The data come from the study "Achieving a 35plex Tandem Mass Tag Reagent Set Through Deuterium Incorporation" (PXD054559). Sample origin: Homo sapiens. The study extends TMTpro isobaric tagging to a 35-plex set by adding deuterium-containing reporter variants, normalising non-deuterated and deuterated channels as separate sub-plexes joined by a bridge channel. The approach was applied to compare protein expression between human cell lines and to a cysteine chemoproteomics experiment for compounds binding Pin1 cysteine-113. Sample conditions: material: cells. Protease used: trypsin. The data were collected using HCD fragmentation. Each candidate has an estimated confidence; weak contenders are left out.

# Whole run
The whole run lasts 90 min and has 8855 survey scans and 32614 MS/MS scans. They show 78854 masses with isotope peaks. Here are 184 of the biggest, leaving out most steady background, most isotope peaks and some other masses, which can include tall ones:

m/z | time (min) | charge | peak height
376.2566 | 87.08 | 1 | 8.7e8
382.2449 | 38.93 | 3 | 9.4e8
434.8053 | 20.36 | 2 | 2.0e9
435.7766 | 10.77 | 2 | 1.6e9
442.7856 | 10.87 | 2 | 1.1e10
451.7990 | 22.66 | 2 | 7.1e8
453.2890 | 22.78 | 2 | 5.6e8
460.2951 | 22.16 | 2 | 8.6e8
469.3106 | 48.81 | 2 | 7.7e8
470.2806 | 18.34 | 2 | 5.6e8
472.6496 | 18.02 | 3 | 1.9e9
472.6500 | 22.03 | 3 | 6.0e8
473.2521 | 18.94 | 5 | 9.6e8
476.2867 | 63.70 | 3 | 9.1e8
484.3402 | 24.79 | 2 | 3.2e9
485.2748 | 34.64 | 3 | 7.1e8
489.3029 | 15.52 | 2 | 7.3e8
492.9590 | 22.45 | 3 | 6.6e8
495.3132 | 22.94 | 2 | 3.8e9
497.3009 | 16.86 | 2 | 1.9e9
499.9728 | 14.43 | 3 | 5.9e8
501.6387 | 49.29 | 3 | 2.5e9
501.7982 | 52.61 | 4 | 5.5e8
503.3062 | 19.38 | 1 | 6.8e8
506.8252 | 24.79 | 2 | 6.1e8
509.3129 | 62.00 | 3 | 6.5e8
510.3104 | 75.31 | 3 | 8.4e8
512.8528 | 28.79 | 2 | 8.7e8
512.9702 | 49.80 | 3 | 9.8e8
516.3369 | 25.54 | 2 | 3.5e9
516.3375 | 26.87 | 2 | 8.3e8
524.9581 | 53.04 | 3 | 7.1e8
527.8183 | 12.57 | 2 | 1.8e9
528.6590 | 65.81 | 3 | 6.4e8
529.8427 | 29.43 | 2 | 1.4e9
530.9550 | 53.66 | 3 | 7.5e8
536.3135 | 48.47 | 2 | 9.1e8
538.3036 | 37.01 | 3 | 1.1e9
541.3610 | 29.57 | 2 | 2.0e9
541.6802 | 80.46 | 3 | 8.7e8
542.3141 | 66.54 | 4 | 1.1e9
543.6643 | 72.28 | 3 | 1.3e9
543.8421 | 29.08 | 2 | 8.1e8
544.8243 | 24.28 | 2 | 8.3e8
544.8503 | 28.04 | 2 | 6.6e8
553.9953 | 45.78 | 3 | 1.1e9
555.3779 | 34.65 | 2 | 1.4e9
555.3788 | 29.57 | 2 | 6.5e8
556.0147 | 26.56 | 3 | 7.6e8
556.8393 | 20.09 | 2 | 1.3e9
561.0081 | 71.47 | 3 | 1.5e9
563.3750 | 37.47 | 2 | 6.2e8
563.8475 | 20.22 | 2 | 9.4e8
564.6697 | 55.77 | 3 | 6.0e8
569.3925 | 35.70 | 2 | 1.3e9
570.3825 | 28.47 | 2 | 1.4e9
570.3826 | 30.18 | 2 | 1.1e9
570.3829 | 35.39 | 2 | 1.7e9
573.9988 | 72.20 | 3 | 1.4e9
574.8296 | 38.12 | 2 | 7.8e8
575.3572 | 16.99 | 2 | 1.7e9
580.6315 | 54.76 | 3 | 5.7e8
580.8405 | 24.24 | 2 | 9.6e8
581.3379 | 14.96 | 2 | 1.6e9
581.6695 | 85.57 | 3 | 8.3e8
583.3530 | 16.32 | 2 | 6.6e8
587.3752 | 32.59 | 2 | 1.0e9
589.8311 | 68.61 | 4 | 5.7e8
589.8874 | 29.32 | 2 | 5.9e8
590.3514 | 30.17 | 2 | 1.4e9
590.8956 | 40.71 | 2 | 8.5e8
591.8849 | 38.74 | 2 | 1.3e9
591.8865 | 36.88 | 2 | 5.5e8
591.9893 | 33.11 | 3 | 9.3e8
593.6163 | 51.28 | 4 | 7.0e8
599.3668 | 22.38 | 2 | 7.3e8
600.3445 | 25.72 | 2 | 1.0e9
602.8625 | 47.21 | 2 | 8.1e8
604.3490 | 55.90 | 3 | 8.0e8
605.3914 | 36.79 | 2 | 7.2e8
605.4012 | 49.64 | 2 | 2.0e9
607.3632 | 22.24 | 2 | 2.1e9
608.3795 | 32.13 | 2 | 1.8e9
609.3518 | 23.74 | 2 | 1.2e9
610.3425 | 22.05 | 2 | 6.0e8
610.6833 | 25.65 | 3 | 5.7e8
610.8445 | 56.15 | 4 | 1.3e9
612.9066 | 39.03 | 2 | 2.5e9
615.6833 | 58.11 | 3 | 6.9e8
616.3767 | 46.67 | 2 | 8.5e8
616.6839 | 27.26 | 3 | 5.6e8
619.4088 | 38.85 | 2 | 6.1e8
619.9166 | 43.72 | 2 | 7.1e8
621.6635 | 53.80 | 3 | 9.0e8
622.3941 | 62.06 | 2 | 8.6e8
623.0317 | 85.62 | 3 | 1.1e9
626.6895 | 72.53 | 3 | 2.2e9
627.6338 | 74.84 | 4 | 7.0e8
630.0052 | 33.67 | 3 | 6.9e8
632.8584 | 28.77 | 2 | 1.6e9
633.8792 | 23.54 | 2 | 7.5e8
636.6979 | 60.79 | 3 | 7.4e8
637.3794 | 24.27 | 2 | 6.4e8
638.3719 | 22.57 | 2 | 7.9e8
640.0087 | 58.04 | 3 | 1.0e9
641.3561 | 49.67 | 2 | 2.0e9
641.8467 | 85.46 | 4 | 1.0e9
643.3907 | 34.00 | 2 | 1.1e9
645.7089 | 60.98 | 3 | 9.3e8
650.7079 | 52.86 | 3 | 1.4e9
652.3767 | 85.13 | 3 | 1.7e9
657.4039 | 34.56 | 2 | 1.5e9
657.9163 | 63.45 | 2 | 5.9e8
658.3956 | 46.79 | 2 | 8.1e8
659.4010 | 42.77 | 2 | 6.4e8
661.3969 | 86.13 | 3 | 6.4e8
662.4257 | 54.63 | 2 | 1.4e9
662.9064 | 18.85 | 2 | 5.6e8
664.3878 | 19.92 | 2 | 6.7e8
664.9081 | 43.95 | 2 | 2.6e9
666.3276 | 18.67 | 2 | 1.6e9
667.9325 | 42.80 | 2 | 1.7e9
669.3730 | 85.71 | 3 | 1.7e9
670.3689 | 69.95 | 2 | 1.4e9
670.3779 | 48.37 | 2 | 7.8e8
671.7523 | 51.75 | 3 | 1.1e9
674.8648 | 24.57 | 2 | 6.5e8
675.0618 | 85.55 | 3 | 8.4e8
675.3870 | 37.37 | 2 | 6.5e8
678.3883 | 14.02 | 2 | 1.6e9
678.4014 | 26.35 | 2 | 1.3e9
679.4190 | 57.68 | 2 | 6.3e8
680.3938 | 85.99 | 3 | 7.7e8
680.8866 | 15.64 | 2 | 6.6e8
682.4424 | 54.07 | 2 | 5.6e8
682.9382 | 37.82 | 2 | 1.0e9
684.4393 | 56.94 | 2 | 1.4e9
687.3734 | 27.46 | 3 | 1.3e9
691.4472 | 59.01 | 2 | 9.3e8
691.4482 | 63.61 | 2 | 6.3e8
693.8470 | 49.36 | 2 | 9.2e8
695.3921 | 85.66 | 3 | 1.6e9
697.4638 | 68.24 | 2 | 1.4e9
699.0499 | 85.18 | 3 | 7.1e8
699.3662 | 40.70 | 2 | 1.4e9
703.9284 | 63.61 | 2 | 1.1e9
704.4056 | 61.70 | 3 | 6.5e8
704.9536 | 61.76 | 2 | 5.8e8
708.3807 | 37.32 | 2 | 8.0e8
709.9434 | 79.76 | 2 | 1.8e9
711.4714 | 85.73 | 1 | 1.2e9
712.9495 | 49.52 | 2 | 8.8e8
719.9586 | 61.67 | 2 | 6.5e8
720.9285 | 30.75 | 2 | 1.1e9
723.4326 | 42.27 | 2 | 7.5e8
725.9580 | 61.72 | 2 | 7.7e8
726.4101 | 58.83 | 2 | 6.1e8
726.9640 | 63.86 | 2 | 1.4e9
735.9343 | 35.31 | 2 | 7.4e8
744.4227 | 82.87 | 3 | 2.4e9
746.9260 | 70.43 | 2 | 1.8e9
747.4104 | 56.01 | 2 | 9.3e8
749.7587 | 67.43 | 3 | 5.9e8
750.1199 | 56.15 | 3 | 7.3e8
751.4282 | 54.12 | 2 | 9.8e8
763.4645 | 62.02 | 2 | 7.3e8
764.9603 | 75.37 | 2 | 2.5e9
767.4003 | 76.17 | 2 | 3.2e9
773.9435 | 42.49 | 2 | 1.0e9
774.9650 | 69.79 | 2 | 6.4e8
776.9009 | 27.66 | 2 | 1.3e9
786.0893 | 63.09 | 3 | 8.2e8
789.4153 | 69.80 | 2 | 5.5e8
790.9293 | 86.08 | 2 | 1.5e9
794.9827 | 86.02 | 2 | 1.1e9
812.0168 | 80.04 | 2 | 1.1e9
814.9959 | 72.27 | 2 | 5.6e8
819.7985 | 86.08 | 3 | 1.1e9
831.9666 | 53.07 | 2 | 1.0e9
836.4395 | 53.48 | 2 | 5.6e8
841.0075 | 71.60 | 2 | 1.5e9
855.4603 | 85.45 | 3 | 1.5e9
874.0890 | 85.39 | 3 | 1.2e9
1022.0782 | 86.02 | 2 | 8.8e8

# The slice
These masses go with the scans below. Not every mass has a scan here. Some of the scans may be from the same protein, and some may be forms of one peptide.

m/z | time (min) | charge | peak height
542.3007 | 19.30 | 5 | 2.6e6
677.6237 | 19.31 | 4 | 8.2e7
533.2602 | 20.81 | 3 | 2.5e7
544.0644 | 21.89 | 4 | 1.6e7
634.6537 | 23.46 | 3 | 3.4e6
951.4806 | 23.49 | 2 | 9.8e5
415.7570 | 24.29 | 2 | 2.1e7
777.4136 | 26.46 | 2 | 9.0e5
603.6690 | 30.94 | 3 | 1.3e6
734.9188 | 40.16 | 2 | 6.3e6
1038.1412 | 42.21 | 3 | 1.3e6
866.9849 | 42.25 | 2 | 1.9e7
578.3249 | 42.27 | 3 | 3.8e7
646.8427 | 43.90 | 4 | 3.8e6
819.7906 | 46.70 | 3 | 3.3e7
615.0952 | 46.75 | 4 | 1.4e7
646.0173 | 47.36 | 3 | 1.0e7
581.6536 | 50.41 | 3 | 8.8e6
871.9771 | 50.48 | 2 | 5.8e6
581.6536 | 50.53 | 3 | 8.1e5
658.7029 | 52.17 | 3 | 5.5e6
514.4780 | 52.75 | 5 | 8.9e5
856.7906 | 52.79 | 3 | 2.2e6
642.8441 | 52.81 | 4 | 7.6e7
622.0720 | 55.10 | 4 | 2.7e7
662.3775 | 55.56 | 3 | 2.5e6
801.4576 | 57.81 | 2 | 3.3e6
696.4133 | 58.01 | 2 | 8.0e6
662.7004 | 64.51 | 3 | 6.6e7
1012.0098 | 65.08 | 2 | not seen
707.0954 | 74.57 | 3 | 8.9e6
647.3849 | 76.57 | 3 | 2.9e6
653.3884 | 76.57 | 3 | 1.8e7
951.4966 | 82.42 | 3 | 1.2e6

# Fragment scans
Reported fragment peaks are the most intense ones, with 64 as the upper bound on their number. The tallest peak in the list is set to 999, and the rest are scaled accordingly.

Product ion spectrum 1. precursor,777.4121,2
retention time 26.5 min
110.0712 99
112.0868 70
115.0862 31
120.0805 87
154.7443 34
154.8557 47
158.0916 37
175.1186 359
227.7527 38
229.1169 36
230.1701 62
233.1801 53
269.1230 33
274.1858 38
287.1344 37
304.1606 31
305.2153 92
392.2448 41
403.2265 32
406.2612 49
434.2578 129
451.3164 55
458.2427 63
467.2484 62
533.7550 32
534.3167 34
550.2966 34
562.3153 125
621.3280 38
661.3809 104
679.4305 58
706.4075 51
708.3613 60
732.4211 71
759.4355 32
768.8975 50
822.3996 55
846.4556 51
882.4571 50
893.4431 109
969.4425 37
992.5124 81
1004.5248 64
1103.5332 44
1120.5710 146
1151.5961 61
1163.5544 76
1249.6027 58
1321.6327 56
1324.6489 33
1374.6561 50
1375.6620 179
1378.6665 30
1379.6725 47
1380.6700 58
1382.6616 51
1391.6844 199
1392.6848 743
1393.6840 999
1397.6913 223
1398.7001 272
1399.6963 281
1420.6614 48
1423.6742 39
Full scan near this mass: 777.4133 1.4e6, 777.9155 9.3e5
Peptide: (tmtpro)-EQVANSAFVER, secure
Peak labels:
112.0868 R-NH3 immonium
120.0805 F immonium
158.0916 y1-NH3
175.1186 y1
287.1344 y2-NH3
304.1606 y2
305.2153 cleaved tag
403.2265 y3
406.2612 a1
434.2578 b1
534.3167 a2
550.2966 y4
562.3153 b2
621.3280 y5
661.3809 b3
708.3613 y6
732.4211 b4
768.8975 prec-NH3++
822.3996 y7
846.4556 b5
893.4431 y8
992.5124 y9
1004.5248 b7
1103.5332 y10-NH3
1120.5710 y10
1151.5961 b8

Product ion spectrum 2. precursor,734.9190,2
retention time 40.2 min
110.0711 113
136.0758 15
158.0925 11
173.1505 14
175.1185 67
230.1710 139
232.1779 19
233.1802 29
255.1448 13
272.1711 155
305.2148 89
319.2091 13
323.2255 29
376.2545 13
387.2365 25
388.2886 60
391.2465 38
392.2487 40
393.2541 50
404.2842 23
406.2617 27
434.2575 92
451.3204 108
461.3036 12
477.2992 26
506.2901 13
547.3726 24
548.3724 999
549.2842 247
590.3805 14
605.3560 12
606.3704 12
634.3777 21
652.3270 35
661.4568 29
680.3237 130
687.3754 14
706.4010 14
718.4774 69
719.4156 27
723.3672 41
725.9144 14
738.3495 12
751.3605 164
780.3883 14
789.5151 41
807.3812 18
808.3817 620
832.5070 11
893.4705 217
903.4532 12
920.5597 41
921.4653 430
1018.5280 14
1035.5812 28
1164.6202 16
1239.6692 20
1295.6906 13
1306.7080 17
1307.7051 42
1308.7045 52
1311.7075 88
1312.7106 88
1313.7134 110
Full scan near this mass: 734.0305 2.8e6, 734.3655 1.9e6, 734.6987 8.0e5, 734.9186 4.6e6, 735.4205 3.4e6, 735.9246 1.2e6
Peptide: (tmtpro)-EDMAGIPK(tmtpro), secure
Peak labels:
305.2148 cleaved tag
406.2617 a1
434.2575 b1
451.3204 y1
548.3724 y2
549.2842 b2
652.3270 a3
661.4568 y3
680.3237 b3
718.4774 y4
723.3672 a4
725.9144 prec-H2O++
751.3605 b4
780.3883 a5
789.5151 y5
808.3817 b5
893.4705 a6
903.4532 b6-H2O
920.5597 y6
921.4653 b6
1018.5280 b7
1035.5812 y7

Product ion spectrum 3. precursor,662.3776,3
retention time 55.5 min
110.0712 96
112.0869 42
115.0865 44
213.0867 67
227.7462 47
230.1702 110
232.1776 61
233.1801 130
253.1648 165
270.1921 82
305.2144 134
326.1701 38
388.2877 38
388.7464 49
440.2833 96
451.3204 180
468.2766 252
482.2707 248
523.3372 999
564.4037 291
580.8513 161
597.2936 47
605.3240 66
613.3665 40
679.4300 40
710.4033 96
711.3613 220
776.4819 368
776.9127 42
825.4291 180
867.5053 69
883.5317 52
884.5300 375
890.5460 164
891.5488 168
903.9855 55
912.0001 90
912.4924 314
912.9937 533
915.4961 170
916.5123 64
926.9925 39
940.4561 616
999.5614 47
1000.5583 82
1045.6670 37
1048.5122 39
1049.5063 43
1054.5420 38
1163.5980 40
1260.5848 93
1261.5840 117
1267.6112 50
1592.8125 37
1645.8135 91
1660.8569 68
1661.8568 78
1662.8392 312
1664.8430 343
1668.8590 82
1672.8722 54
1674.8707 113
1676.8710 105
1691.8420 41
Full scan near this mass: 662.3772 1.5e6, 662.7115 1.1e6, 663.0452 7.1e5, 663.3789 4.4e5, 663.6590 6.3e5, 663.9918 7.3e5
Peptide: (tmtpro)-YLEDDIRPDIK(tmtpro), secure
Peak labels:
112.0869 R-NH3 immonium
213.0867 internal PD
270.1921 internal IR
305.2144 cleaved tag
326.1701 internal PDI
388.7464 y4++
440.2833 a1
451.3204 y1
468.2766 b1
482.2707 internal DIRP
523.3372 y6++
564.4037 y2
580.8513 y7++
605.3240 b7++
679.4300 y3
710.4033 b3
711.3613 b9++
776.4819 y4
825.4291 b4
940.4561 b5
1045.6670 y6

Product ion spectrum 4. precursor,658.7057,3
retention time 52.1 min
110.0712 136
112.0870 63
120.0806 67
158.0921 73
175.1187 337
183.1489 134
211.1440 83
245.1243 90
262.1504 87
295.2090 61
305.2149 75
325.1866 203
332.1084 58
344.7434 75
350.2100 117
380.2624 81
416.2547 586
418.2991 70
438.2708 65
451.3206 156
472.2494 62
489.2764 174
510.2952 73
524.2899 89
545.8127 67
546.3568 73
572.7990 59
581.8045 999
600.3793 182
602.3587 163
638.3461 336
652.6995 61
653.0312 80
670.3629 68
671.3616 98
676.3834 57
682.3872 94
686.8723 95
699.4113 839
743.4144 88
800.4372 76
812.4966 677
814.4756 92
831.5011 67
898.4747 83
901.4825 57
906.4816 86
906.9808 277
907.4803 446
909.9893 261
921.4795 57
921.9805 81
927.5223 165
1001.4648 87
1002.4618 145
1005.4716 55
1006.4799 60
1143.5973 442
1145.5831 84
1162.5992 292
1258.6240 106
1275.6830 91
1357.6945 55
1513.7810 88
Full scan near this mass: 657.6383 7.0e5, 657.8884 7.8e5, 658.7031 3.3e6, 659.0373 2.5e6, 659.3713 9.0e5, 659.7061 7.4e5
Peptide: (tmtpro)-RGVVDSEDLPLNISR, favoured; alternatively (tmtpro)-RGVVDSEDIPLNLSR, outside chance
The I/L forms fit the peaks equally well.
Peak labels under the best match:
112.0870 R-NH3 immonium
158.0921 y1-NH3
175.1187 y1
183.1489 internal LP-CO
211.1440 internal LP
245.1243 y2-NH3
262.1504 y2
305.2149 cleaved tag
325.1866 internal PLN
332.1084 internal DSE
350.2100 y6++
416.2547 b5++
438.2708 internal LPLN
472.2494 y4-NH3
489.2764 y4
524.2899 b7++
572.7990 b8-H2O++
581.8045 b8++
600.3793 b3-NH3
602.3587 y5
638.3461 b9++
652.6995 prec-H2O+++
653.0312 prec-NH3+++
682.3872 y6-NH3
686.8723 b10++
699.4113 y6
743.4144 b11++
800.4372 b12++
812.4966 y7
814.4756 b5-NH3
831.5011 b5
927.5223 y8
1143.5973 y10
1145.5831 b8-NH3
1162.5992 b8
1258.6240 y11
1275.6830 b9
1357.6945 y12
1513.7810 y14

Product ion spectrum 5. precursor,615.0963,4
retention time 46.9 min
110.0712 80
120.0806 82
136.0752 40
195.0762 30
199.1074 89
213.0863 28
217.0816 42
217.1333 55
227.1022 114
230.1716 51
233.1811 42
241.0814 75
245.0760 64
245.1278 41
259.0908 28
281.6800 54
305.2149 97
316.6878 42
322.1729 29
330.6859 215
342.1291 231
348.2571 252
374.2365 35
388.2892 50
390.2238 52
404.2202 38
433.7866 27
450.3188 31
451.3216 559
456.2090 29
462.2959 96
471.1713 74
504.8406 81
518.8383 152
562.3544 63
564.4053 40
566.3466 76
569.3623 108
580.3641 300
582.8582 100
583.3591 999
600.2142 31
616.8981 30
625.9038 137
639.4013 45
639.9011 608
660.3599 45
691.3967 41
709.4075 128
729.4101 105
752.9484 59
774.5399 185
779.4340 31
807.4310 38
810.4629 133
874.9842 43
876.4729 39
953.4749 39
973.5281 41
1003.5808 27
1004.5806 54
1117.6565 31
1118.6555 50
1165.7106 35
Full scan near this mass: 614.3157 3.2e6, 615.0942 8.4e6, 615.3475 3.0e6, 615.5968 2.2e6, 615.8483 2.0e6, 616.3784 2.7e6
Peptide: (tmtpro)-K(tmtpro)EGLELPEDEEEK(tmtpro), secure
Peak labels:
199.1074 internal PE-CO
217.0816 internal ED-CO
227.1022 internal PE
241.0814 internal EE-H2O
245.0760 internal ED
259.0908 internal EE
281.6800 y2-H2O++
305.2149 cleaved tag
342.1291 internal PED
433.7866 b2++
451.3216 y1
462.2959 b3++
471.1713 internal PEDE
518.8383 b4++
562.3544 y2-H2O
580.3641 y2
583.3591 b5++
600.2142 internal PEDEE
639.9011 b6++
691.3967 y3-H2O
709.4075 y3
752.9484 b8++
810.4629 b9++
874.9842 b10++
953.4749 y5
1165.7106 b5

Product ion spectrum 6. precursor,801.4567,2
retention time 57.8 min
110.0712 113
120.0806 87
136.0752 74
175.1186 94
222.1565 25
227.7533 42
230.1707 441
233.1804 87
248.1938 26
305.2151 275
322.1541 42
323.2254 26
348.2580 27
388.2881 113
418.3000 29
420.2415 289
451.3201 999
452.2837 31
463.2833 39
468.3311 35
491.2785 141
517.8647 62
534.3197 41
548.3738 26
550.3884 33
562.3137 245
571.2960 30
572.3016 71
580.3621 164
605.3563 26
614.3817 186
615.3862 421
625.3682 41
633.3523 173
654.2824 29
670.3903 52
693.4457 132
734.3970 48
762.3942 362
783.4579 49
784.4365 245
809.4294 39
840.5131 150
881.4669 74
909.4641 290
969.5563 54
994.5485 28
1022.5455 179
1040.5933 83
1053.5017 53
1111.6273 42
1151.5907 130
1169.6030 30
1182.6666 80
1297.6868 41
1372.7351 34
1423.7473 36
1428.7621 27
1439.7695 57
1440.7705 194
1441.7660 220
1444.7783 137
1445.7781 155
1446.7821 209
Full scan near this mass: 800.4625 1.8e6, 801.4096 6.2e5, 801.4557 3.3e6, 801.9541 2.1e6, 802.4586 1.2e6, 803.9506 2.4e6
Peptide: (tmtpro)-DAAAEFLEK(tmtpro), secure
Peak labels:
120.0806 F immonium
305.2151 cleaved tag
420.2415 b1
451.3201 y1
463.2833 a2
491.2785 b2
534.3197 a3
562.3137 b3
580.3621 y2
605.3563 a4
633.3523 b4
693.4457 y3
734.3970 a5
762.3942 b5
840.5131 y4
881.4669 a6
909.4641 b6
969.5563 y5
994.5485 a7
1022.5455 b7
1040.5933 y6
1111.6273 y7
1151.5907 b8
1182.6666 y8

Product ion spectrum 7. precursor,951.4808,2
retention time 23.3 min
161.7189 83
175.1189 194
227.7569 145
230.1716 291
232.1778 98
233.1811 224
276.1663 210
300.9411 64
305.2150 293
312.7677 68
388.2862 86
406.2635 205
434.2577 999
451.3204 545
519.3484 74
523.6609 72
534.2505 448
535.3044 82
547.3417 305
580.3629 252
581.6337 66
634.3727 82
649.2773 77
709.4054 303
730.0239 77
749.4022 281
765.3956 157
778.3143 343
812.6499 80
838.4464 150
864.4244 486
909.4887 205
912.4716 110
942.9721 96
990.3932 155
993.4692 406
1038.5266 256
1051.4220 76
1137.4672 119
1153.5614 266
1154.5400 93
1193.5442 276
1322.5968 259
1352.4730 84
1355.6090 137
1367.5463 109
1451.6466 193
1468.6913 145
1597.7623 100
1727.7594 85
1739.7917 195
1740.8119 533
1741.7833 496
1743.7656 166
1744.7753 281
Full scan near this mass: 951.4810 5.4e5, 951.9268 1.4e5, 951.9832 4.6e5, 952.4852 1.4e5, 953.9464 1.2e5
Peptide: (tmtpro)-EISDDEAEEEK(tmtpro), secure
Peak labels:
305.2150 cleaved tag
406.2635 a1
434.2577 b1
451.3204 y1
519.3484 a2
547.3417 b2
580.3629 y2
634.3727 b3
709.4054 y3
749.4022 b4
838.4464 y4
864.4244 b5
909.4887 y5
942.9721 prec-NH3++
993.4692 b6
1038.5266 y6
1153.5614 y7
1193.5442 b8
1322.5968 b9
1355.6090 y9
1451.6466 b10
1468.6913 y10
Apparently also in the isolation window: (tmtpro)-TETEFPDEDEETR, charge 2, m/z 951.43; its peaks: y1 175.1189, y2 276.1663, y4 534.2505, b2 535.3044, y5 649.2773, b4 765.3956, y9 1137.4672

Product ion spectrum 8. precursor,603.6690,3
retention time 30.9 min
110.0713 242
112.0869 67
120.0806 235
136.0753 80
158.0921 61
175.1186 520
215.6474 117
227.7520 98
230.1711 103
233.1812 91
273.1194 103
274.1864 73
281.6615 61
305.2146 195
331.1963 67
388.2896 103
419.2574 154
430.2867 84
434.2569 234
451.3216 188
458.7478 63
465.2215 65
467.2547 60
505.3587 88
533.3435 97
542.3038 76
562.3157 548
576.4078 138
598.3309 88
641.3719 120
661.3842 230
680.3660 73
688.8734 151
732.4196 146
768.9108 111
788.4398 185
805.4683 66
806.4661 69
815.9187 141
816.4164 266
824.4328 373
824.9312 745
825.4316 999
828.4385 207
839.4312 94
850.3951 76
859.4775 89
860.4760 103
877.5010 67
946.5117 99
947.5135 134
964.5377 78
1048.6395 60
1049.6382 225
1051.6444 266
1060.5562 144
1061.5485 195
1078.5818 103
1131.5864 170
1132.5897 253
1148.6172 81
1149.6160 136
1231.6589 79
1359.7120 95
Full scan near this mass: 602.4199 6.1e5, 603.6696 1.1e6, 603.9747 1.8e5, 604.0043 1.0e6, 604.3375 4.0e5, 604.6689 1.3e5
Relative to scan 1, the neutral mass is about 255.18 Da heavier. Shared peaks include scan 1's b1, b2, b3, b4 and y1. Moved by the same mass: scan 1's y4 to 805.4683 (y6 here), y8 to 1148.6172 (y10 here).
Peptide: (tmtpro)-EQVANSAFVERVR, secure
Peak labels:
112.0869 R-NH3 immonium
120.0806 F immonium
158.0921 y1-NH3
175.1186 y1
215.6474 y3++
273.1194 internal ANS
274.1864 y2
305.2146 cleaved tag
430.2867 y3
434.2569 b1
542.3038 y4-NH3
562.3157 b2
641.3719 y5-NH3
661.3842 b3
732.4196 b4
788.4398 y6-NH3
805.4683 y6
859.4775 y7-NH3
946.5117 y8-NH3
1060.5562 y9-NH3
1131.5864 y10-NH3
1148.6172 y10

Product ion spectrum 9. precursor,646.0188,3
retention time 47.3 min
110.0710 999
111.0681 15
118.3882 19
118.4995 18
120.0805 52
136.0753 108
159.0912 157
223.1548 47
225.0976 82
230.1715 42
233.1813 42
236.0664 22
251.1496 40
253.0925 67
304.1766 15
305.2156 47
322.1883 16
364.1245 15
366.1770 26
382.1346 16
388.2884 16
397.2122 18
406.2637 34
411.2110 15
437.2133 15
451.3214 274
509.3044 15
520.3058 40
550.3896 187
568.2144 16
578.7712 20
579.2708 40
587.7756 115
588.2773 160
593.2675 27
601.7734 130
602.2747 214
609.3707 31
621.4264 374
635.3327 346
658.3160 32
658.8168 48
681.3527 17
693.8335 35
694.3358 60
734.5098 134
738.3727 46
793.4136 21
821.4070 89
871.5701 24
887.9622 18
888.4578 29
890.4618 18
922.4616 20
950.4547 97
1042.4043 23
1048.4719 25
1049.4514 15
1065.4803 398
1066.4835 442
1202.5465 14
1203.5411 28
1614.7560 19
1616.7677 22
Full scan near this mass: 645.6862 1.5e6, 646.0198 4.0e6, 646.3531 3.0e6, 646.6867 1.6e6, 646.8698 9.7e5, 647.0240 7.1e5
Peptide: (tmtpro)-TNDWEDHLAVK(tmtpro), secure
Peak labels:
110.0710 H immonium
159.0912 W immonium
223.1548 internal HL-CO
225.0976 internal DH-CO
251.1496 internal HL
253.0925 internal DH
305.2156 cleaved tag
322.1883 internal HLA
364.1245 internal EDH-H2O
366.1770 internal DHL
382.1346 internal EDH
406.2637 b1
437.2133 internal DHLA
451.3214 y1
520.3058 b2
550.3896 y2
568.2144 internal WEDH
601.7734 b7++
621.4264 y3
635.3327 b3
658.3160 b8++
658.8168 b8++ isotope
693.8335 b9++
694.3358 b9++ isotope
734.5098 y4
793.4136 a4
821.4070 b4
871.5701 y5
922.4616 a5
950.4547 b5
1065.4803 b6
1066.4835 b6 isotope
1202.5465 b7

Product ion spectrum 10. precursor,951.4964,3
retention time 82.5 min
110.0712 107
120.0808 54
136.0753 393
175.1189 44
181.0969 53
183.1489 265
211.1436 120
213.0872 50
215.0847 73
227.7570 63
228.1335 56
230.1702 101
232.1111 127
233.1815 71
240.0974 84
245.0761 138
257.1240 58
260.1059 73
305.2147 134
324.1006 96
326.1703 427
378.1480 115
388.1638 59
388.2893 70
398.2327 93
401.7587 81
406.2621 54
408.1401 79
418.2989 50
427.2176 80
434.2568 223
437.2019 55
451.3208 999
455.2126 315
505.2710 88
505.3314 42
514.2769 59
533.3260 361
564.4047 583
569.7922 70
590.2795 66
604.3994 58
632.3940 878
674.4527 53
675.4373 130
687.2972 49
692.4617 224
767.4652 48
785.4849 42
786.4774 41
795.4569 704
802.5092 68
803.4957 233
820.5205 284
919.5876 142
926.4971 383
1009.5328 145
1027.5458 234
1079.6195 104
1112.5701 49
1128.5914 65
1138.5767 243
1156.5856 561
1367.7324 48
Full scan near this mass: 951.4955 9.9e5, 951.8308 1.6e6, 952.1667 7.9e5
Peptide: (tmtpro)-EVVYMTEPIDEYC(cam)VQQLK(tmtpro), secure
Peak labels:
136.0753 Y immonium
183.1489 internal PI-CO
211.1436 internal PI
228.1335 internal VQ
232.1111 internal C(cam)V-CO
245.0761 internal DE
257.1240 internal QQ
260.1059 internal C(cam)V
305.2147 cleaved tag
324.1006 internal YC(cam)
326.1703 internal PID
388.1638 internal C(cam)VQ
406.2621 a1
408.1401 internal DEY
434.2568 b1
451.3208 y1
455.2126 internal EPID
505.3314 a2
533.3260 b2
564.4047 y2
604.3994 a3
632.3940 b3
674.4527 y3-H2O
675.4373 y3-NH3
692.4617 y3
767.4652 a4
795.4569 b4
802.5092 y4-H2O
803.4957 y4-NH3
820.5205 y4
919.5876 y5
926.4971 b5
1009.5328 b6-H2O
1027.5458 b6
1079.6195 y6
1128.5914 a7
1138.5767 b7-H2O
1156.5856 b7

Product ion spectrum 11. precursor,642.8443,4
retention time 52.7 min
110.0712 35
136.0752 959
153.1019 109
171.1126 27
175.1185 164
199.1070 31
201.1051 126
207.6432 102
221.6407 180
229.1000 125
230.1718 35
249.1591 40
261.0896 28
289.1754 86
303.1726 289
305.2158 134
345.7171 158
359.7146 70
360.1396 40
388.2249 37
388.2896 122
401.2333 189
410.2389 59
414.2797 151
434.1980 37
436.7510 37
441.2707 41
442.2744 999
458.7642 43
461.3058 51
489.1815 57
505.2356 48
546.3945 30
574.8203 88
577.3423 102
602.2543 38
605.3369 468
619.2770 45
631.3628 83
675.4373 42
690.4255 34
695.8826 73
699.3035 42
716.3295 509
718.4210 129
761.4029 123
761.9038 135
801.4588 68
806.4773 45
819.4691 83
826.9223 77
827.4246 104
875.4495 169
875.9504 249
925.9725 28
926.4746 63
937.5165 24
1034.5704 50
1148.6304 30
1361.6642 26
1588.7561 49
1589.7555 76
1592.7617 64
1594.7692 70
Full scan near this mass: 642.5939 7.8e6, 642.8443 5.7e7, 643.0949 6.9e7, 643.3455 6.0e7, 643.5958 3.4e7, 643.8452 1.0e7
Peptide: (tmtpro)-HYITPMMELK(tmtpro)PNAGSDR, secure
Peak labels:
110.0712 H immonium
136.0752 Y immonium
171.1126 internal TP-CO
175.1185 y1
199.1070 internal TP
201.1051 internal PM-CO
221.6407 b1++
229.1000 internal PM
261.0896 internal ME
303.1726 b2++
305.2158 cleaved tag
359.7146 b3++
360.1396 internal PMM
401.2333 b4-H2O++
410.2389 b4++
414.2797 a1
434.1980 y4
442.2744 b1
458.7642 b5++
489.1815 internal PMME
505.2356 y5
546.3945 internal LK(tmtpro)
574.8203 y8++
577.3423 a2
602.2543 y6-NH3
605.3369 b2
619.2770 y6
631.3628 y9++
675.4373 internal ELK(tmtpro)
690.4255 a3
695.8826 y10++
699.3035 y7-NH3
716.3295 y7
718.4210 b3
761.4029 y11++
761.9038 y11++ isotope
801.4588 b4-H2O
806.4773 internal MELK(tmtpro)
819.4691 b4
826.9223 y12++
827.4246 y12++ isotope
875.4495 y13++
875.9504 y13++ isotope
925.9725 y14++
1034.5704 internal PMMELK(tmtpro)
1148.6304 y8

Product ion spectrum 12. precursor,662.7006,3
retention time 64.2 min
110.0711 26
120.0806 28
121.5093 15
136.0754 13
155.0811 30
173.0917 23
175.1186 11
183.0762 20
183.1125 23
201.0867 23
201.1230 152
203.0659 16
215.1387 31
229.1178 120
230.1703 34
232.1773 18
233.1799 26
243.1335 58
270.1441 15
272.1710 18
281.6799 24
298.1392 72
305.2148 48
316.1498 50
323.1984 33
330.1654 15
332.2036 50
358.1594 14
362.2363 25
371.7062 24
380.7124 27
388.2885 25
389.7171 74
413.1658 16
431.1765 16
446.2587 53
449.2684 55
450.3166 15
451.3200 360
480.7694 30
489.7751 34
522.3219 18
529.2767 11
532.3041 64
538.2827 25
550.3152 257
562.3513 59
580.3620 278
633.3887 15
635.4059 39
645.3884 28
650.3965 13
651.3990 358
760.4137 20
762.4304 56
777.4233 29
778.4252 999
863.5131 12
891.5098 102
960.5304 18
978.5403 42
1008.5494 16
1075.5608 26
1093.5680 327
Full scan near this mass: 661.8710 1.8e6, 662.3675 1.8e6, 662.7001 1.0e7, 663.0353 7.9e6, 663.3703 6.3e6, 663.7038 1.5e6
Peptide: (tmtpro)-GSTLDLSDLEAEK(tmtpro), secure
Peak labels:
173.0917 internal EA-CO
183.0762 internal EA-H2O
183.1125 internal LS-H2O
201.0867 internal EA
201.1230 internal LS
203.0659 internal SD
215.1387 internal TL
229.1178 internal LD
243.1335 internal LE
281.6799 y2-H2O++
298.1392 internal DLS-H2O
305.2148 cleaved tag
316.1498 internal DLS
330.1654 internal TLD
358.1594 internal DLE
362.2363 b1
431.1765 internal DLSD
449.2684 b2
451.3200 y1
522.3219 a3
532.3041 b3-H2O
550.3152 b3
562.3513 y2-H2O
580.3620 y2
633.3887 y3-H2O
645.3884 b4-H2O
651.3990 y3
760.4137 b5-H2O
762.4304 y4-H2O
778.4252 b5
863.5131 a6
891.5098 b6
960.5304 b7-H2O
978.5403 b7
1008.5494 y6
1075.5608 b8-H2O
1093.5680 b8

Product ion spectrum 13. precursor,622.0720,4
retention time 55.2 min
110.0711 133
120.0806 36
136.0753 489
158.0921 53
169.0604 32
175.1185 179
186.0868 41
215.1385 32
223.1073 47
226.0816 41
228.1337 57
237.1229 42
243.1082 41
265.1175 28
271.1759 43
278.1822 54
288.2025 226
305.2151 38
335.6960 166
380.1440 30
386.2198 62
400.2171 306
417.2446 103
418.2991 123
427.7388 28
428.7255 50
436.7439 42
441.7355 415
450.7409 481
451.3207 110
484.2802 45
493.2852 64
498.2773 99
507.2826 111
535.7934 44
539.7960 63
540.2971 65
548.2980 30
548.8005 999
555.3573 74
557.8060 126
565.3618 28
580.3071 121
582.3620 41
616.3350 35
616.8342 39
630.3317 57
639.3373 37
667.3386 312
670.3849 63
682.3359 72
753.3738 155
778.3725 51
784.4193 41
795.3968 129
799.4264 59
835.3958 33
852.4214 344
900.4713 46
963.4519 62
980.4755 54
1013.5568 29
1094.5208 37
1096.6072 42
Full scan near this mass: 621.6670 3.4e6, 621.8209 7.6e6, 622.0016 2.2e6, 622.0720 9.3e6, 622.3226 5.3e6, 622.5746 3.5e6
Peptide: (tmtpro)-LHDETLTYLNQGQSYEIR selected as M+1, secure
Peak labels:
110.0711 H immonium
136.0753 Y immonium
158.0921 y1-NH3
175.1185 y1
186.0868 internal QG
215.1385 internal TL
228.1337 internal LN
237.1229 internal TY-CO
243.1082 internal NQ
265.1175 internal TY
271.1759 y2-NH3
278.1822 b2++
288.2025 y2
305.2151 cleaved tag
335.6960 b3++
380.1440 internal SYE
400.2171 b4++
417.2446 y3
418.2991 b1
441.7355 b5-H2O++
450.7409 b5++
498.2773 b6-H2O++
507.2826 b6++
548.8005 b7-H2O++
555.3573 b2
557.8060 b7++
580.3071 y4
630.3317 b8-H2O++
639.3373 b8++
667.3386 y5
670.3849 b3
778.3725 y6-NH3
795.3968 y6
799.4264 b4
835.3958 y7-NH3
852.4214 y7
900.4713 b5
963.4519 y8-NH3
980.4755 y8
1013.5568 b6
1094.5208 y9

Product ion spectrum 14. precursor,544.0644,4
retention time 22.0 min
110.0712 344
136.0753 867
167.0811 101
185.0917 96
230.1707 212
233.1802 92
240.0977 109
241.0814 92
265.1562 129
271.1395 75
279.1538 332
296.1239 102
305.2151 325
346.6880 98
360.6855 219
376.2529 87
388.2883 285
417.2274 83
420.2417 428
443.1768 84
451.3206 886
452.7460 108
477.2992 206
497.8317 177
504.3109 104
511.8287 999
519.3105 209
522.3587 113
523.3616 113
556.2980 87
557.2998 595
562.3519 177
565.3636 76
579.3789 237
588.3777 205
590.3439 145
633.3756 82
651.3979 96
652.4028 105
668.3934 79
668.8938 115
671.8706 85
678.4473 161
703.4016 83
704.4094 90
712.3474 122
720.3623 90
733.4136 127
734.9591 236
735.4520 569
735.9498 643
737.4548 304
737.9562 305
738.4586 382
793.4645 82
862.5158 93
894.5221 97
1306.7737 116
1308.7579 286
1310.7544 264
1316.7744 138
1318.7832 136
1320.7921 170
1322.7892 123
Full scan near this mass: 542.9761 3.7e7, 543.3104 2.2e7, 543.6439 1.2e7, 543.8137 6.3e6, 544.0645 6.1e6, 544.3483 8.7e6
Peptide: (tmtpro)-DVAK(tmtpro)PSEEEQK(tmtpro) selected as M+1, secure
Peak labels:
305.2151 cleaved tag
420.2417 b1
443.1768 internal PSEE
451.3206 y1
511.8287 b4++
519.3105 b2
562.3519 a3
579.3789 y2
590.3439 b3
668.3934 b7++
668.8938 b7++ isotope

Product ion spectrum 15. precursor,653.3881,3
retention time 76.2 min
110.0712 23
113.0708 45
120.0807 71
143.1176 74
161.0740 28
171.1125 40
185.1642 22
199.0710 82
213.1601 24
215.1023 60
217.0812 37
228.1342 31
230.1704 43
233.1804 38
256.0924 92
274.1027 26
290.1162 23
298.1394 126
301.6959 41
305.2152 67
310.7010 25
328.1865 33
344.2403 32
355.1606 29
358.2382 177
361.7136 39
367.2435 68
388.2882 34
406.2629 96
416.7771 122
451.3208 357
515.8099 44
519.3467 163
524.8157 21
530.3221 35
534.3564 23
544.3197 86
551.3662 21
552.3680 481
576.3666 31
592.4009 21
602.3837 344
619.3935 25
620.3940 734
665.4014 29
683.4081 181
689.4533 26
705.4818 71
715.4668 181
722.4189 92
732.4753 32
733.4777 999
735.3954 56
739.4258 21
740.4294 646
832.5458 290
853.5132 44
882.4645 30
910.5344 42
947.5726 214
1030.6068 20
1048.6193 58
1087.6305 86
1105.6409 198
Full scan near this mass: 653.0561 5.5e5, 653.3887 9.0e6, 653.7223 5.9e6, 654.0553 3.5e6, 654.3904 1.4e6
Peptide: (tmtpro)-TLTIVDTGIGMTK(tmtpro), uncertain; alternatively (tmtpro)-TLTLVDTGIGMTK(tmtpro), uncertain
The I/L forms fit the peaks equally well.
Peak labels under the best match:
143.1176 internal GI-CO
171.1125 internal GI
185.1642 internal IV-CO
199.0710 internal DT-H2O
213.1601 internal IV
215.1023 internal VD
217.0812 internal DT
228.1342 internal GIG
256.0924 internal DTG-H2O
274.1027 internal DTG
290.1162 internal GMT
305.2152 cleaved tag
328.1865 internal IVD
361.7136 y4-H2O++
406.2629 b1
451.3208 y1
519.3467 b2
534.3564 y2-H2O
552.3680 y2
592.4009 a3
602.3837 b3-H2O
620.3940 b3
665.4014 y3-H2O
683.4081 y3
705.4818 a4
715.4668 b4-H2O
722.4189 y4-H2O
733.4777 b4
740.4294 y4
832.5458 b5
853.5132 y5
910.5344 y6
947.5726 b6
1030.6068 b7-H2O
1048.6193 b7
1087.6305 b8-H2O
1105.6409 b8

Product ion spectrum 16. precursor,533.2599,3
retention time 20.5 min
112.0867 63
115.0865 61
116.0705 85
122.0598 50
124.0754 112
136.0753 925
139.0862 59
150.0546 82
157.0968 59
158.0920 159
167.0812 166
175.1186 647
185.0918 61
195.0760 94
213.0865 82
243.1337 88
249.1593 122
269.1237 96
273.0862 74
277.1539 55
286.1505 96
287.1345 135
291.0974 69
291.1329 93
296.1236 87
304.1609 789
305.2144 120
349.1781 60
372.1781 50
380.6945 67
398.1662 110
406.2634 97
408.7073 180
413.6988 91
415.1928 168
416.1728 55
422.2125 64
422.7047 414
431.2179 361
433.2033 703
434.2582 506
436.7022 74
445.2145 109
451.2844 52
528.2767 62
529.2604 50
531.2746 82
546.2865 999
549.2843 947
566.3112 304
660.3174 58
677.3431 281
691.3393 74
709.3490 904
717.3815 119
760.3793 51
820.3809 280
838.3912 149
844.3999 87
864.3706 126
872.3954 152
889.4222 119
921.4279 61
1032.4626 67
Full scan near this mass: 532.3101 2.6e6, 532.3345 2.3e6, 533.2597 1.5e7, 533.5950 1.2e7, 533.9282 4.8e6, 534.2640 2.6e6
Peptide: (tmtpro)-EDQT(-h2o)EYLEER, probable
Peak labels:
112.0867 R-NH3 immonium
136.0753 Y immonium
158.0920 y1-NH3
175.1186 y1
185.0918 internal T(-h2o)E-CO
195.0760 internal T(-h2o)E-H2O
213.0865 internal T(-h2o)E
243.1337 internal LE
249.1593 internal YL-CO
277.1539 internal YL
286.1505 y2-H2O
287.1345 y2-NH3
304.1609 y2
305.2144 cleaved tag
372.1781 internal LEE
406.2634 a1
415.1928 y3-H2O
416.1728 y3-NH3
433.2033 y3
434.2582 b1
528.2767 y4-H2O
529.2604 y4-NH3
531.2746 b2-H2O
546.2865 y4
549.2843 b2
660.3174 b3-NH3
677.3431 b3
691.3393 y5-H2O
709.3490 y5
760.3793 b4
820.3809 y6-H2O
838.3912 y6
872.3954 b5-NH3
889.4222 b5
921.4279 y7
1032.4626 y8-NH3

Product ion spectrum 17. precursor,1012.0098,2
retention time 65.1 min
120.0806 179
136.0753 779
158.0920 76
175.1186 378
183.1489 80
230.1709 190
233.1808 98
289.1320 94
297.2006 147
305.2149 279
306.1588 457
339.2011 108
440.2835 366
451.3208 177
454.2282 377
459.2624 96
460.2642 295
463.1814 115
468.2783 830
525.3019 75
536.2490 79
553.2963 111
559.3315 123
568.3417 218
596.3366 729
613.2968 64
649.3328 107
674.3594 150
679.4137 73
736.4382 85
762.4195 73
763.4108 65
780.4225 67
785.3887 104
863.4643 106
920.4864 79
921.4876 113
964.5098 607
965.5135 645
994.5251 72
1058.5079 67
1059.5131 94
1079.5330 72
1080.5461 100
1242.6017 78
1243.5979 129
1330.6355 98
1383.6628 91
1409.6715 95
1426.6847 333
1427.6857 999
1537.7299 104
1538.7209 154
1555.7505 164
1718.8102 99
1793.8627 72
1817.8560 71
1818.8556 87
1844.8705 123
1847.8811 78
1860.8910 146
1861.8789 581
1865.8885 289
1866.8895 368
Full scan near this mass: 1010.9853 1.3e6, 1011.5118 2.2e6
Peptide: (tmtpro)-YQPSYDTTILTEMR selected as M+1, secure
Peak labels:
136.0753 Y immonium
158.0920 y1-NH3
175.1186 y1
289.1320 y2-NH3
305.2149 cleaved tag
306.1588 y2
440.2835 a1
463.1814 internal PSYD
468.2783 b1
536.2490 y4
568.3417 a2
596.3366 b2
613.2968 y10-NH3++
649.3328 y5
762.4195 y6
780.4225 b4
863.4643 y7
964.5098 y8
965.5135 y8 isotope
1058.5079 b6
1059.5131 b6 isotope
1079.5330 y9
1242.6017 y10
1243.5979 y10 isotope
1409.6715 y12-NH3
1426.6847 y12
1427.6857 y12 isotope
1537.7299 y13-NH3
1538.7209 y13-NH3 isotope

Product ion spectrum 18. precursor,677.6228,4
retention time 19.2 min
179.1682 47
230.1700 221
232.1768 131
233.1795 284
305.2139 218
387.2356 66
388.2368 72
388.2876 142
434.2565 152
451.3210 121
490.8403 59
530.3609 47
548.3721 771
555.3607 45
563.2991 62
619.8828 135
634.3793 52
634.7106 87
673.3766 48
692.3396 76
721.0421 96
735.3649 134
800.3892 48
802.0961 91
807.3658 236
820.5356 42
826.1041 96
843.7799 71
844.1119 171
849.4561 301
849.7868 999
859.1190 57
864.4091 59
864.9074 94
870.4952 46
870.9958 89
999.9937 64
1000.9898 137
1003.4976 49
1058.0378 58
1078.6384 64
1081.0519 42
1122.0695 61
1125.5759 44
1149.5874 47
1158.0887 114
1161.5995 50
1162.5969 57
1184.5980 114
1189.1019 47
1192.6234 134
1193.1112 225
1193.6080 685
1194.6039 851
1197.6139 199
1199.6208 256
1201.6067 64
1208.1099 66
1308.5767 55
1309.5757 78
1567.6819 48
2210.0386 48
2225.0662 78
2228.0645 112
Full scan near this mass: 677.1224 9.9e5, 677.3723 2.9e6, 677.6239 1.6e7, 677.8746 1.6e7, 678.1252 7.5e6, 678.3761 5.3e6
Peptide: (tmtpro)-EEEDK(tmtpro)DDEEK(tmtpro)PK(tmtpro), secure
Peak labels:
305.2139 cleaved tag
434.2565 b1
451.3210 y1
490.8403 y3++
530.3609 y2-H2O
548.3721 y2
555.3607 y4++
563.2991 b2
619.8828 y5++
634.3793 y8+++
634.7106 y8+++ isotope
692.3396 b3
735.3649 b7++
807.3658 b4
864.4091 b9++
864.9074 b9++ isotope

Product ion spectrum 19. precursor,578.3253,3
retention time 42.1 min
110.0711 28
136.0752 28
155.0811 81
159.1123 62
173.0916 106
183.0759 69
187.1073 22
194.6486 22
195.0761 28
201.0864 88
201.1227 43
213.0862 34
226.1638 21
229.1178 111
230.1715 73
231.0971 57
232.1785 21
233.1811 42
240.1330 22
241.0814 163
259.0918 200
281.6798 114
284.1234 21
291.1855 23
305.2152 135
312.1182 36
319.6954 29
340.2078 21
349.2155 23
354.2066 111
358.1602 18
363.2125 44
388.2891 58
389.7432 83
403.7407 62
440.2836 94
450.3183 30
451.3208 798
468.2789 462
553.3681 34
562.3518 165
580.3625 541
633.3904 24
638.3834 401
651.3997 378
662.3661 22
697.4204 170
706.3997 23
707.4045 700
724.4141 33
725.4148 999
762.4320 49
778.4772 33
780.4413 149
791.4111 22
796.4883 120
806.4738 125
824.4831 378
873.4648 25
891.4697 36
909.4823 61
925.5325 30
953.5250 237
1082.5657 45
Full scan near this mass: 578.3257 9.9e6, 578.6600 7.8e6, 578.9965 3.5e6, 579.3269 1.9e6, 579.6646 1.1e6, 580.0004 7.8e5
Peptide: (tmtpro)-YIGSVEEAEK(tmtpro), secure
Peak labels:
136.0752 Y immonium
159.1123 internal SV-CO
173.0916 internal EA-CO
183.0759 internal EA-H2O
187.1073 internal SV
201.0864 internal EA
201.1227 internal VE-CO
226.1638 y1++
229.1178 internal VE
231.0971 internal EE-CO
241.0814 internal EE-H2O
259.0918 internal EE
281.6798 y2-H2O++
305.2152 cleaved tag
358.1602 internal VEE
440.2836 a1
451.3208 y1
468.2789 b1
553.3681 a2
562.3518 y2-H2O
580.3625 y2
633.3904 y3-H2O
638.3834 b3
651.3997 y3
697.4204 a4
707.4045 b4-H2O
725.4148 b4
762.4320 y4-H2O
780.4413 y4
796.4883 a5
806.4738 b5-H2O
824.4831 b5
891.4697 y5-H2O
909.4823 y5
925.5325 a6
953.5250 b6
1082.5657 b7

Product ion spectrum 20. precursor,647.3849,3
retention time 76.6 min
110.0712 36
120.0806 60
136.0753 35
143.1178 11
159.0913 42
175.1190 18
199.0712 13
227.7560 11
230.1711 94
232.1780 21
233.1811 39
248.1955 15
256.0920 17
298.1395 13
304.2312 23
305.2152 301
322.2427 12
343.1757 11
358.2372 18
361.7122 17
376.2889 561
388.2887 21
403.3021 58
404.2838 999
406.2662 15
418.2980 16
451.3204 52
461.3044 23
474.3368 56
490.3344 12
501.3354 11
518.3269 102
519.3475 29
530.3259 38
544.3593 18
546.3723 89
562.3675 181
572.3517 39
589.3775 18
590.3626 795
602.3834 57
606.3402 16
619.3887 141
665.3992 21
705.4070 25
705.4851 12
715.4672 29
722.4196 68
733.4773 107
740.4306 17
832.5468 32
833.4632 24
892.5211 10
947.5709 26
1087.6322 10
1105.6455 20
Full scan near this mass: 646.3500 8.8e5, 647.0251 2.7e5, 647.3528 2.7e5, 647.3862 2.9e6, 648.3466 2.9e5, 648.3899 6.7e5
Peptide: (tmtpro)-TLTIVDTGIGMT(-h2o)K(tmtpro), outside chance; alternatively (tmtpro)-TLTLVDTGIGMT(-h2o)K(tmtpro), outside chance
The I/L forms fit the peaks equally well.
Peak labels under the best match:
305.2152 cleaved tag
361.7122 y4++
406.2662 b1
451.3204 y1
501.3354 b2-H2O
519.3475 b2
602.3834 b3-H2O
665.3992 y3
705.4851 a4
715.4672 b4-H2O
722.4196 y4
733.4773 b4
832.5468 b5
892.5211 y6
947.5709 b6
1087.6322 b8-H2O
1105.6455 b8

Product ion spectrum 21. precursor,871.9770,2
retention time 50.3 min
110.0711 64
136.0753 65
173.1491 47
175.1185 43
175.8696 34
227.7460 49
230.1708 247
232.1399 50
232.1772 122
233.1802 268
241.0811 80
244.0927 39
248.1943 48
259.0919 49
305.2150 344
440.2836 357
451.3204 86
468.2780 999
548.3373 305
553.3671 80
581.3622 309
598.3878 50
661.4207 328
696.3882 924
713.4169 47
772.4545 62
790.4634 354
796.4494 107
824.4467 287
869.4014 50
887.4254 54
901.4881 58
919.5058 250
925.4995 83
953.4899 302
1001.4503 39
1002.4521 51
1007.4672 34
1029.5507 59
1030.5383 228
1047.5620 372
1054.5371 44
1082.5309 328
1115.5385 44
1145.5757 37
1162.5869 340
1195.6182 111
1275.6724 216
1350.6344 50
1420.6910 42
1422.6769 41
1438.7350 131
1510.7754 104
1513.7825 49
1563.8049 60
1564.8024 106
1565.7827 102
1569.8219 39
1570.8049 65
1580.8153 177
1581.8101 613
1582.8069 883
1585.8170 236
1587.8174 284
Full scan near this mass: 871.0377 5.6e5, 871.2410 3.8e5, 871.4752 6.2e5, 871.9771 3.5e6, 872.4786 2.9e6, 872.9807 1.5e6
Peptide: (tmtpro)-YIDQEELN(-nh3)K(tmtpro), probable
Peak labels:
136.0753 Y immonium
241.0811 internal EE-H2O
244.0927 internal DQ
259.0919 internal EE
305.2150 cleaved tag
440.2836 a1
451.3204 y1
468.2780 b1
548.3373 y2
553.3671 a2
581.3622 b2
661.4207 y3
696.3882 b3
772.4545 y4-H2O
790.4634 y4
796.4494 a4
824.4467 b4
901.4881 y5-H2O
919.5058 y5
925.4995 a5
953.4899 b5
1029.5507 y6-H2O
1030.5383 y6-NH3
1047.5620 y6
1054.5371 a6
1082.5309 b6
1162.5869 y7
1195.6182 b7
1275.6724 y8

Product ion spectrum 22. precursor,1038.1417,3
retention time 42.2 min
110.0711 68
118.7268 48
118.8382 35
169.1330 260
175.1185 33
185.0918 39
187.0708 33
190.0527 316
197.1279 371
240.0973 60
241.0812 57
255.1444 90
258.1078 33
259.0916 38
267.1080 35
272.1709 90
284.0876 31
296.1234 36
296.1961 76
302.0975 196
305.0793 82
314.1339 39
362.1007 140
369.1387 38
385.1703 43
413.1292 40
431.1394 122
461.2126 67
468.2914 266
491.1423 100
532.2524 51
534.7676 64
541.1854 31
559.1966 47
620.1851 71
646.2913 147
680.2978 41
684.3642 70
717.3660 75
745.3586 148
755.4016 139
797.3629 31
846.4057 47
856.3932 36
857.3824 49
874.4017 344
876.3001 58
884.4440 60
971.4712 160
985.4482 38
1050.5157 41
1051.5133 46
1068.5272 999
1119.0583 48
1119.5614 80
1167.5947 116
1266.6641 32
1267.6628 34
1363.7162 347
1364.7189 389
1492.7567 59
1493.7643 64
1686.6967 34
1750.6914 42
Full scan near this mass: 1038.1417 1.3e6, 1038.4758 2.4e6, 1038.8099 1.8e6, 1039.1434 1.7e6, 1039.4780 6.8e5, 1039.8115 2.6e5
Peptide: (ac)-M(ox)DGEEQQPPHEANVEPVVPSEASEPVPR, secure
Peak labels:
110.0711 H immonium
169.1330 internal PV-CO
175.1185 y1
185.0918 internal PS
187.0708 internal GE
190.0527 b1
197.1279 internal PV
240.0973 internal EQ-H2O
241.0812 b2-CH4SO
255.1444 y2-NH3
258.1078 internal EQ
259.0916 internal EE
267.1080 internal HE
272.1709 y2
284.0876 internal DGE-H2O
296.1234 internal PSE-H2O
296.1961 internal PVV
302.0975 internal DGE
305.0793 b2
314.1339 internal PSE
362.1007 b3
385.1703 internal PSEA
431.1394 internal DGEE
461.2126 internal PPHE
468.2914 y4
491.1423 b4
532.2524 internal PPHEA
534.7676 y10++
620.1851 b5
646.2913 internal PPHEAN
684.3642 y6
755.4016 y7
876.3001 b7
884.4440 y8
971.4712 y9
1050.5157 y10-H2O
1051.5133 y10-H2O isotope
1068.5272 y10
1119.0583 y21++
1119.5614 y21++ isotope
1167.5947 y11
1266.6641 y12
1267.6628 y12 isotope
1363.7162 y13
1364.7189 y13 isotope
1492.7567 y14
1493.7643 y14 isotope

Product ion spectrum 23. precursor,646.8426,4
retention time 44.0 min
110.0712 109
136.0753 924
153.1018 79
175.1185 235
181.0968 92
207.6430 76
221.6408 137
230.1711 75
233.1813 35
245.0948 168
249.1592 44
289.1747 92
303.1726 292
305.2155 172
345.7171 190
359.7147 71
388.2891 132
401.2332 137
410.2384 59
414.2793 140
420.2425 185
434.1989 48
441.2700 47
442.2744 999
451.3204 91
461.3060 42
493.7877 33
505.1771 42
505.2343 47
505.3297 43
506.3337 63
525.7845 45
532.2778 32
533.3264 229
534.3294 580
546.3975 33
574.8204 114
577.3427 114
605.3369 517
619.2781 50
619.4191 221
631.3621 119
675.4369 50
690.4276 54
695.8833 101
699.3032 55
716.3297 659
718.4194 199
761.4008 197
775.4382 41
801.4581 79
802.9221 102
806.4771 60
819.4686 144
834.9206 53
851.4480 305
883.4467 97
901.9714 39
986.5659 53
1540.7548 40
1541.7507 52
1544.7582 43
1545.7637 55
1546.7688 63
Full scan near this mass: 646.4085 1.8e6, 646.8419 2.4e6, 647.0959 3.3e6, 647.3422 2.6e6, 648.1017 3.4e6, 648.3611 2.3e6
Relative to scan 11, this peptide measures about 15.99 Da heavier. The peaks in common include that scan's y4, y5, y6, y7, y8++, y9++, y10++ and y11++. Moved by the same mass, divided by the ion's charge: that scan's y12++ to 834.9206, y13++ to 883.4467.
Peptide: (tmtpro)-HYITPM(ox)MELK(tmtpro)PNAGSDR, probable
Peak labels:
110.0712 H immonium
136.0753 Y immonium
175.1185 y1
221.6408 b1++
245.0948 internal PM(ox)
303.1726 b2++
305.2155 cleaved tag
359.7147 b3++
401.2332 b4-H2O++
410.2384 b4++
414.2793 a1
434.1989 y4
442.2744 b1
505.1771 internal PM(ox)ME
505.2343 y5
532.2778 b6++
574.8204 y8++
577.3427 a2
605.3369 b2
619.2781 y6
631.3621 y9++
675.4369 internal ELK(tmtpro)
690.4276 a3
695.8833 y10++
699.3032 y7-NH3
716.3297 y7
718.4194 b3
761.4008 y11++
801.4581 b4-H2O
802.9221 y12-CH4SO++
806.4771 internal MELK(tmtpro)
819.4686 b4
834.9206 y12++
851.4480 y13-CH4SO++
883.4467 y13++

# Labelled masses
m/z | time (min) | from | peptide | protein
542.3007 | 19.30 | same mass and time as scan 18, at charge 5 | (tmtpro)-EEEDK(tmtpro)DDEEK(tmtpro)PK(tmtpro) | HSP90AB1 (or a close relative)
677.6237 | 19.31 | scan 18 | (tmtpro)-EEEDK(tmtpro)DDEEK(tmtpro)PK(tmtpro) | HSP90AB1 (or a close relative)
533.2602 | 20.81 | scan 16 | (tmtpro)-EDQT(-h2o)EYLEER | HSP90AB1 (or a close relative)
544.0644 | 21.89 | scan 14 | (tmtpro)-DVAK(tmtpro)PSEEEQK(tmtpro) selected as M+1 | CDC40
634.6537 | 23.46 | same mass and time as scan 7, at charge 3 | (tmtpro)-EISDDEAEEEK(tmtpro) | HSP90AB1 (or a close relative)
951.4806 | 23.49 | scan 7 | (tmtpro)-EISDDEAEEEK(tmtpro) | HSP90AB1 (or a close relative)
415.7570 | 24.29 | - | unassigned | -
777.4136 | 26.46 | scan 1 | (tmtpro)-EQVANSAFVER | HSP90AB1 (or a close relative)
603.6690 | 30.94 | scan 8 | (tmtpro)-EQVANSAFVERVR | HSP90AB1 (or a close relative)
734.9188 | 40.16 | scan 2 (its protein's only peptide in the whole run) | (tmtpro)-EDMAGIPK(tmtpro) | FAR2 (rests on one peptide)
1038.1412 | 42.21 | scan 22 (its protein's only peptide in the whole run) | (ac)-M(ox)DGEEQQPPHEANVEPVVPSEASEPVPR | TRABD (rests on one peptide)
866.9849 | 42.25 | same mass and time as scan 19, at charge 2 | (tmtpro)-YIGSVEEAEK(tmtpro) | CDC40
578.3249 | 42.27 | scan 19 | (tmtpro)-YIGSVEEAEK(tmtpro) | CDC40
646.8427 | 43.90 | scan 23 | (tmtpro)-HYITPM(ox)MELK(tmtpro)PNAGSDR | RANBP1
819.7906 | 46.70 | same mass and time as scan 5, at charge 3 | (tmtpro)-K(tmtpro)EGLELPEDEEEK(tmtpro) | HSP90AB1 (or a close relative)
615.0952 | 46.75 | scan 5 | (tmtpro)-K(tmtpro)EGLELPEDEEEK(tmtpro) | HSP90AB1 (or a close relative)
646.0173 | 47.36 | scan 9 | (tmtpro)-TNDWEDHLAVK(tmtpro) | HSP90AB1 (or a close relative)
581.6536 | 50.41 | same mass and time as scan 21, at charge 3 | (tmtpro)-YIDQEELN(-nh3)K(tmtpro) | HSP90AB1 (or a close relative)
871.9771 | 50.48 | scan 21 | (tmtpro)-YIDQEELN(-nh3)K(tmtpro) | HSP90AB1 (or a close relative)
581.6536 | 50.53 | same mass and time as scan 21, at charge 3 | (tmtpro)-YIDQEELN(-nh3)K(tmtpro) | HSP90AB1 (or a close relative)
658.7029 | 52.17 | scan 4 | (tmtpro)-RGVVDSEDLPLNISR (I or L uncertain) | HSP90AB1 (or a close relative)
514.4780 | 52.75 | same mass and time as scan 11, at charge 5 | (tmtpro)-HYITPMMELK(tmtpro)PNAGSDR | RANBP1
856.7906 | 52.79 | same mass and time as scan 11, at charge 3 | (tmtpro)-HYITPMMELK(tmtpro)PNAGSDR | RANBP1
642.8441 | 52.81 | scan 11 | (tmtpro)-HYITPMMELK(tmtpro)PNAGSDR | RANBP1
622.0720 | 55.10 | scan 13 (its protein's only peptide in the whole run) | (tmtpro)-LHDETLTYLNQGQSYEIR selected as M+1 | UBP1 (or a close relative) (rests on one peptide)
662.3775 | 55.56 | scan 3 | (tmtpro)-YLEDDIRPDIK(tmtpro) | SCD
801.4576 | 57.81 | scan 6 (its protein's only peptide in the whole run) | (tmtpro)-DAAAEFLEK(tmtpro) | KLHL25 (rests on one peptide)
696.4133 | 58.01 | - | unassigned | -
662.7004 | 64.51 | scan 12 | (tmtpro)-GSTLDLSDLEAEK(tmtpro) | SCD
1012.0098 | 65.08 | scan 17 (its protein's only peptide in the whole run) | (tmtpro)-YQPSYDTTILTEMR selected as M+1 | UBP1 (rests on one peptide)
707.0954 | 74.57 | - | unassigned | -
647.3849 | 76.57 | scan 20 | (tmtpro)-TLTIVDTGIGMT(-h2o)K(tmtpro) (only a guess) | HSP90AB1 (or a close relative), if the peptide is right
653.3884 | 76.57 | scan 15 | (tmtpro)-TLTIVDTGIGMTK(tmtpro) (I or L uncertain) | HSP90AB1 (or a close relative)
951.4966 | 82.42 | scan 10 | (tmtpro)-EVVYMTEPIDEYC(cam)VQQLK(tmtpro) | HSP90AB1 (or a close relative)

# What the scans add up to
- Scans 1, 4, 5, 7, 8, 9, 10, 15, 16, 18 and 21: 11 peptides of Heat shock protein HSP 90-beta (HSP90AB1, P08238). These scans cover residues 83-95, 187-196, 224-234, 238-249, 276-284, 309-319, 378-392, 492-504, 509-526 and 538-550 of its 724 residues. Each could also come from a close relative. Scan 20 may belong here too.
- Scans 3 and 12: 2 peptides of Stearoyl-CoA desaturase (SCD, O00767). These scans cover residues 41-51 and 197-209 of its 359 residues.
- Scans 13 and 17: 2 peptides of Upstream-binding protein 1 (UBP1, Q9NZI7). These scans cover residues 78-95 and 262-275 of its 540 residues. 1 of the peptides could also come from a close relative.
- Scans 14 and 19: 2 peptides of Pre-mRNA-processing factor 17 (CDC40, O60508). These scans cover residues 152-161 and 204-214 of its 579 residues.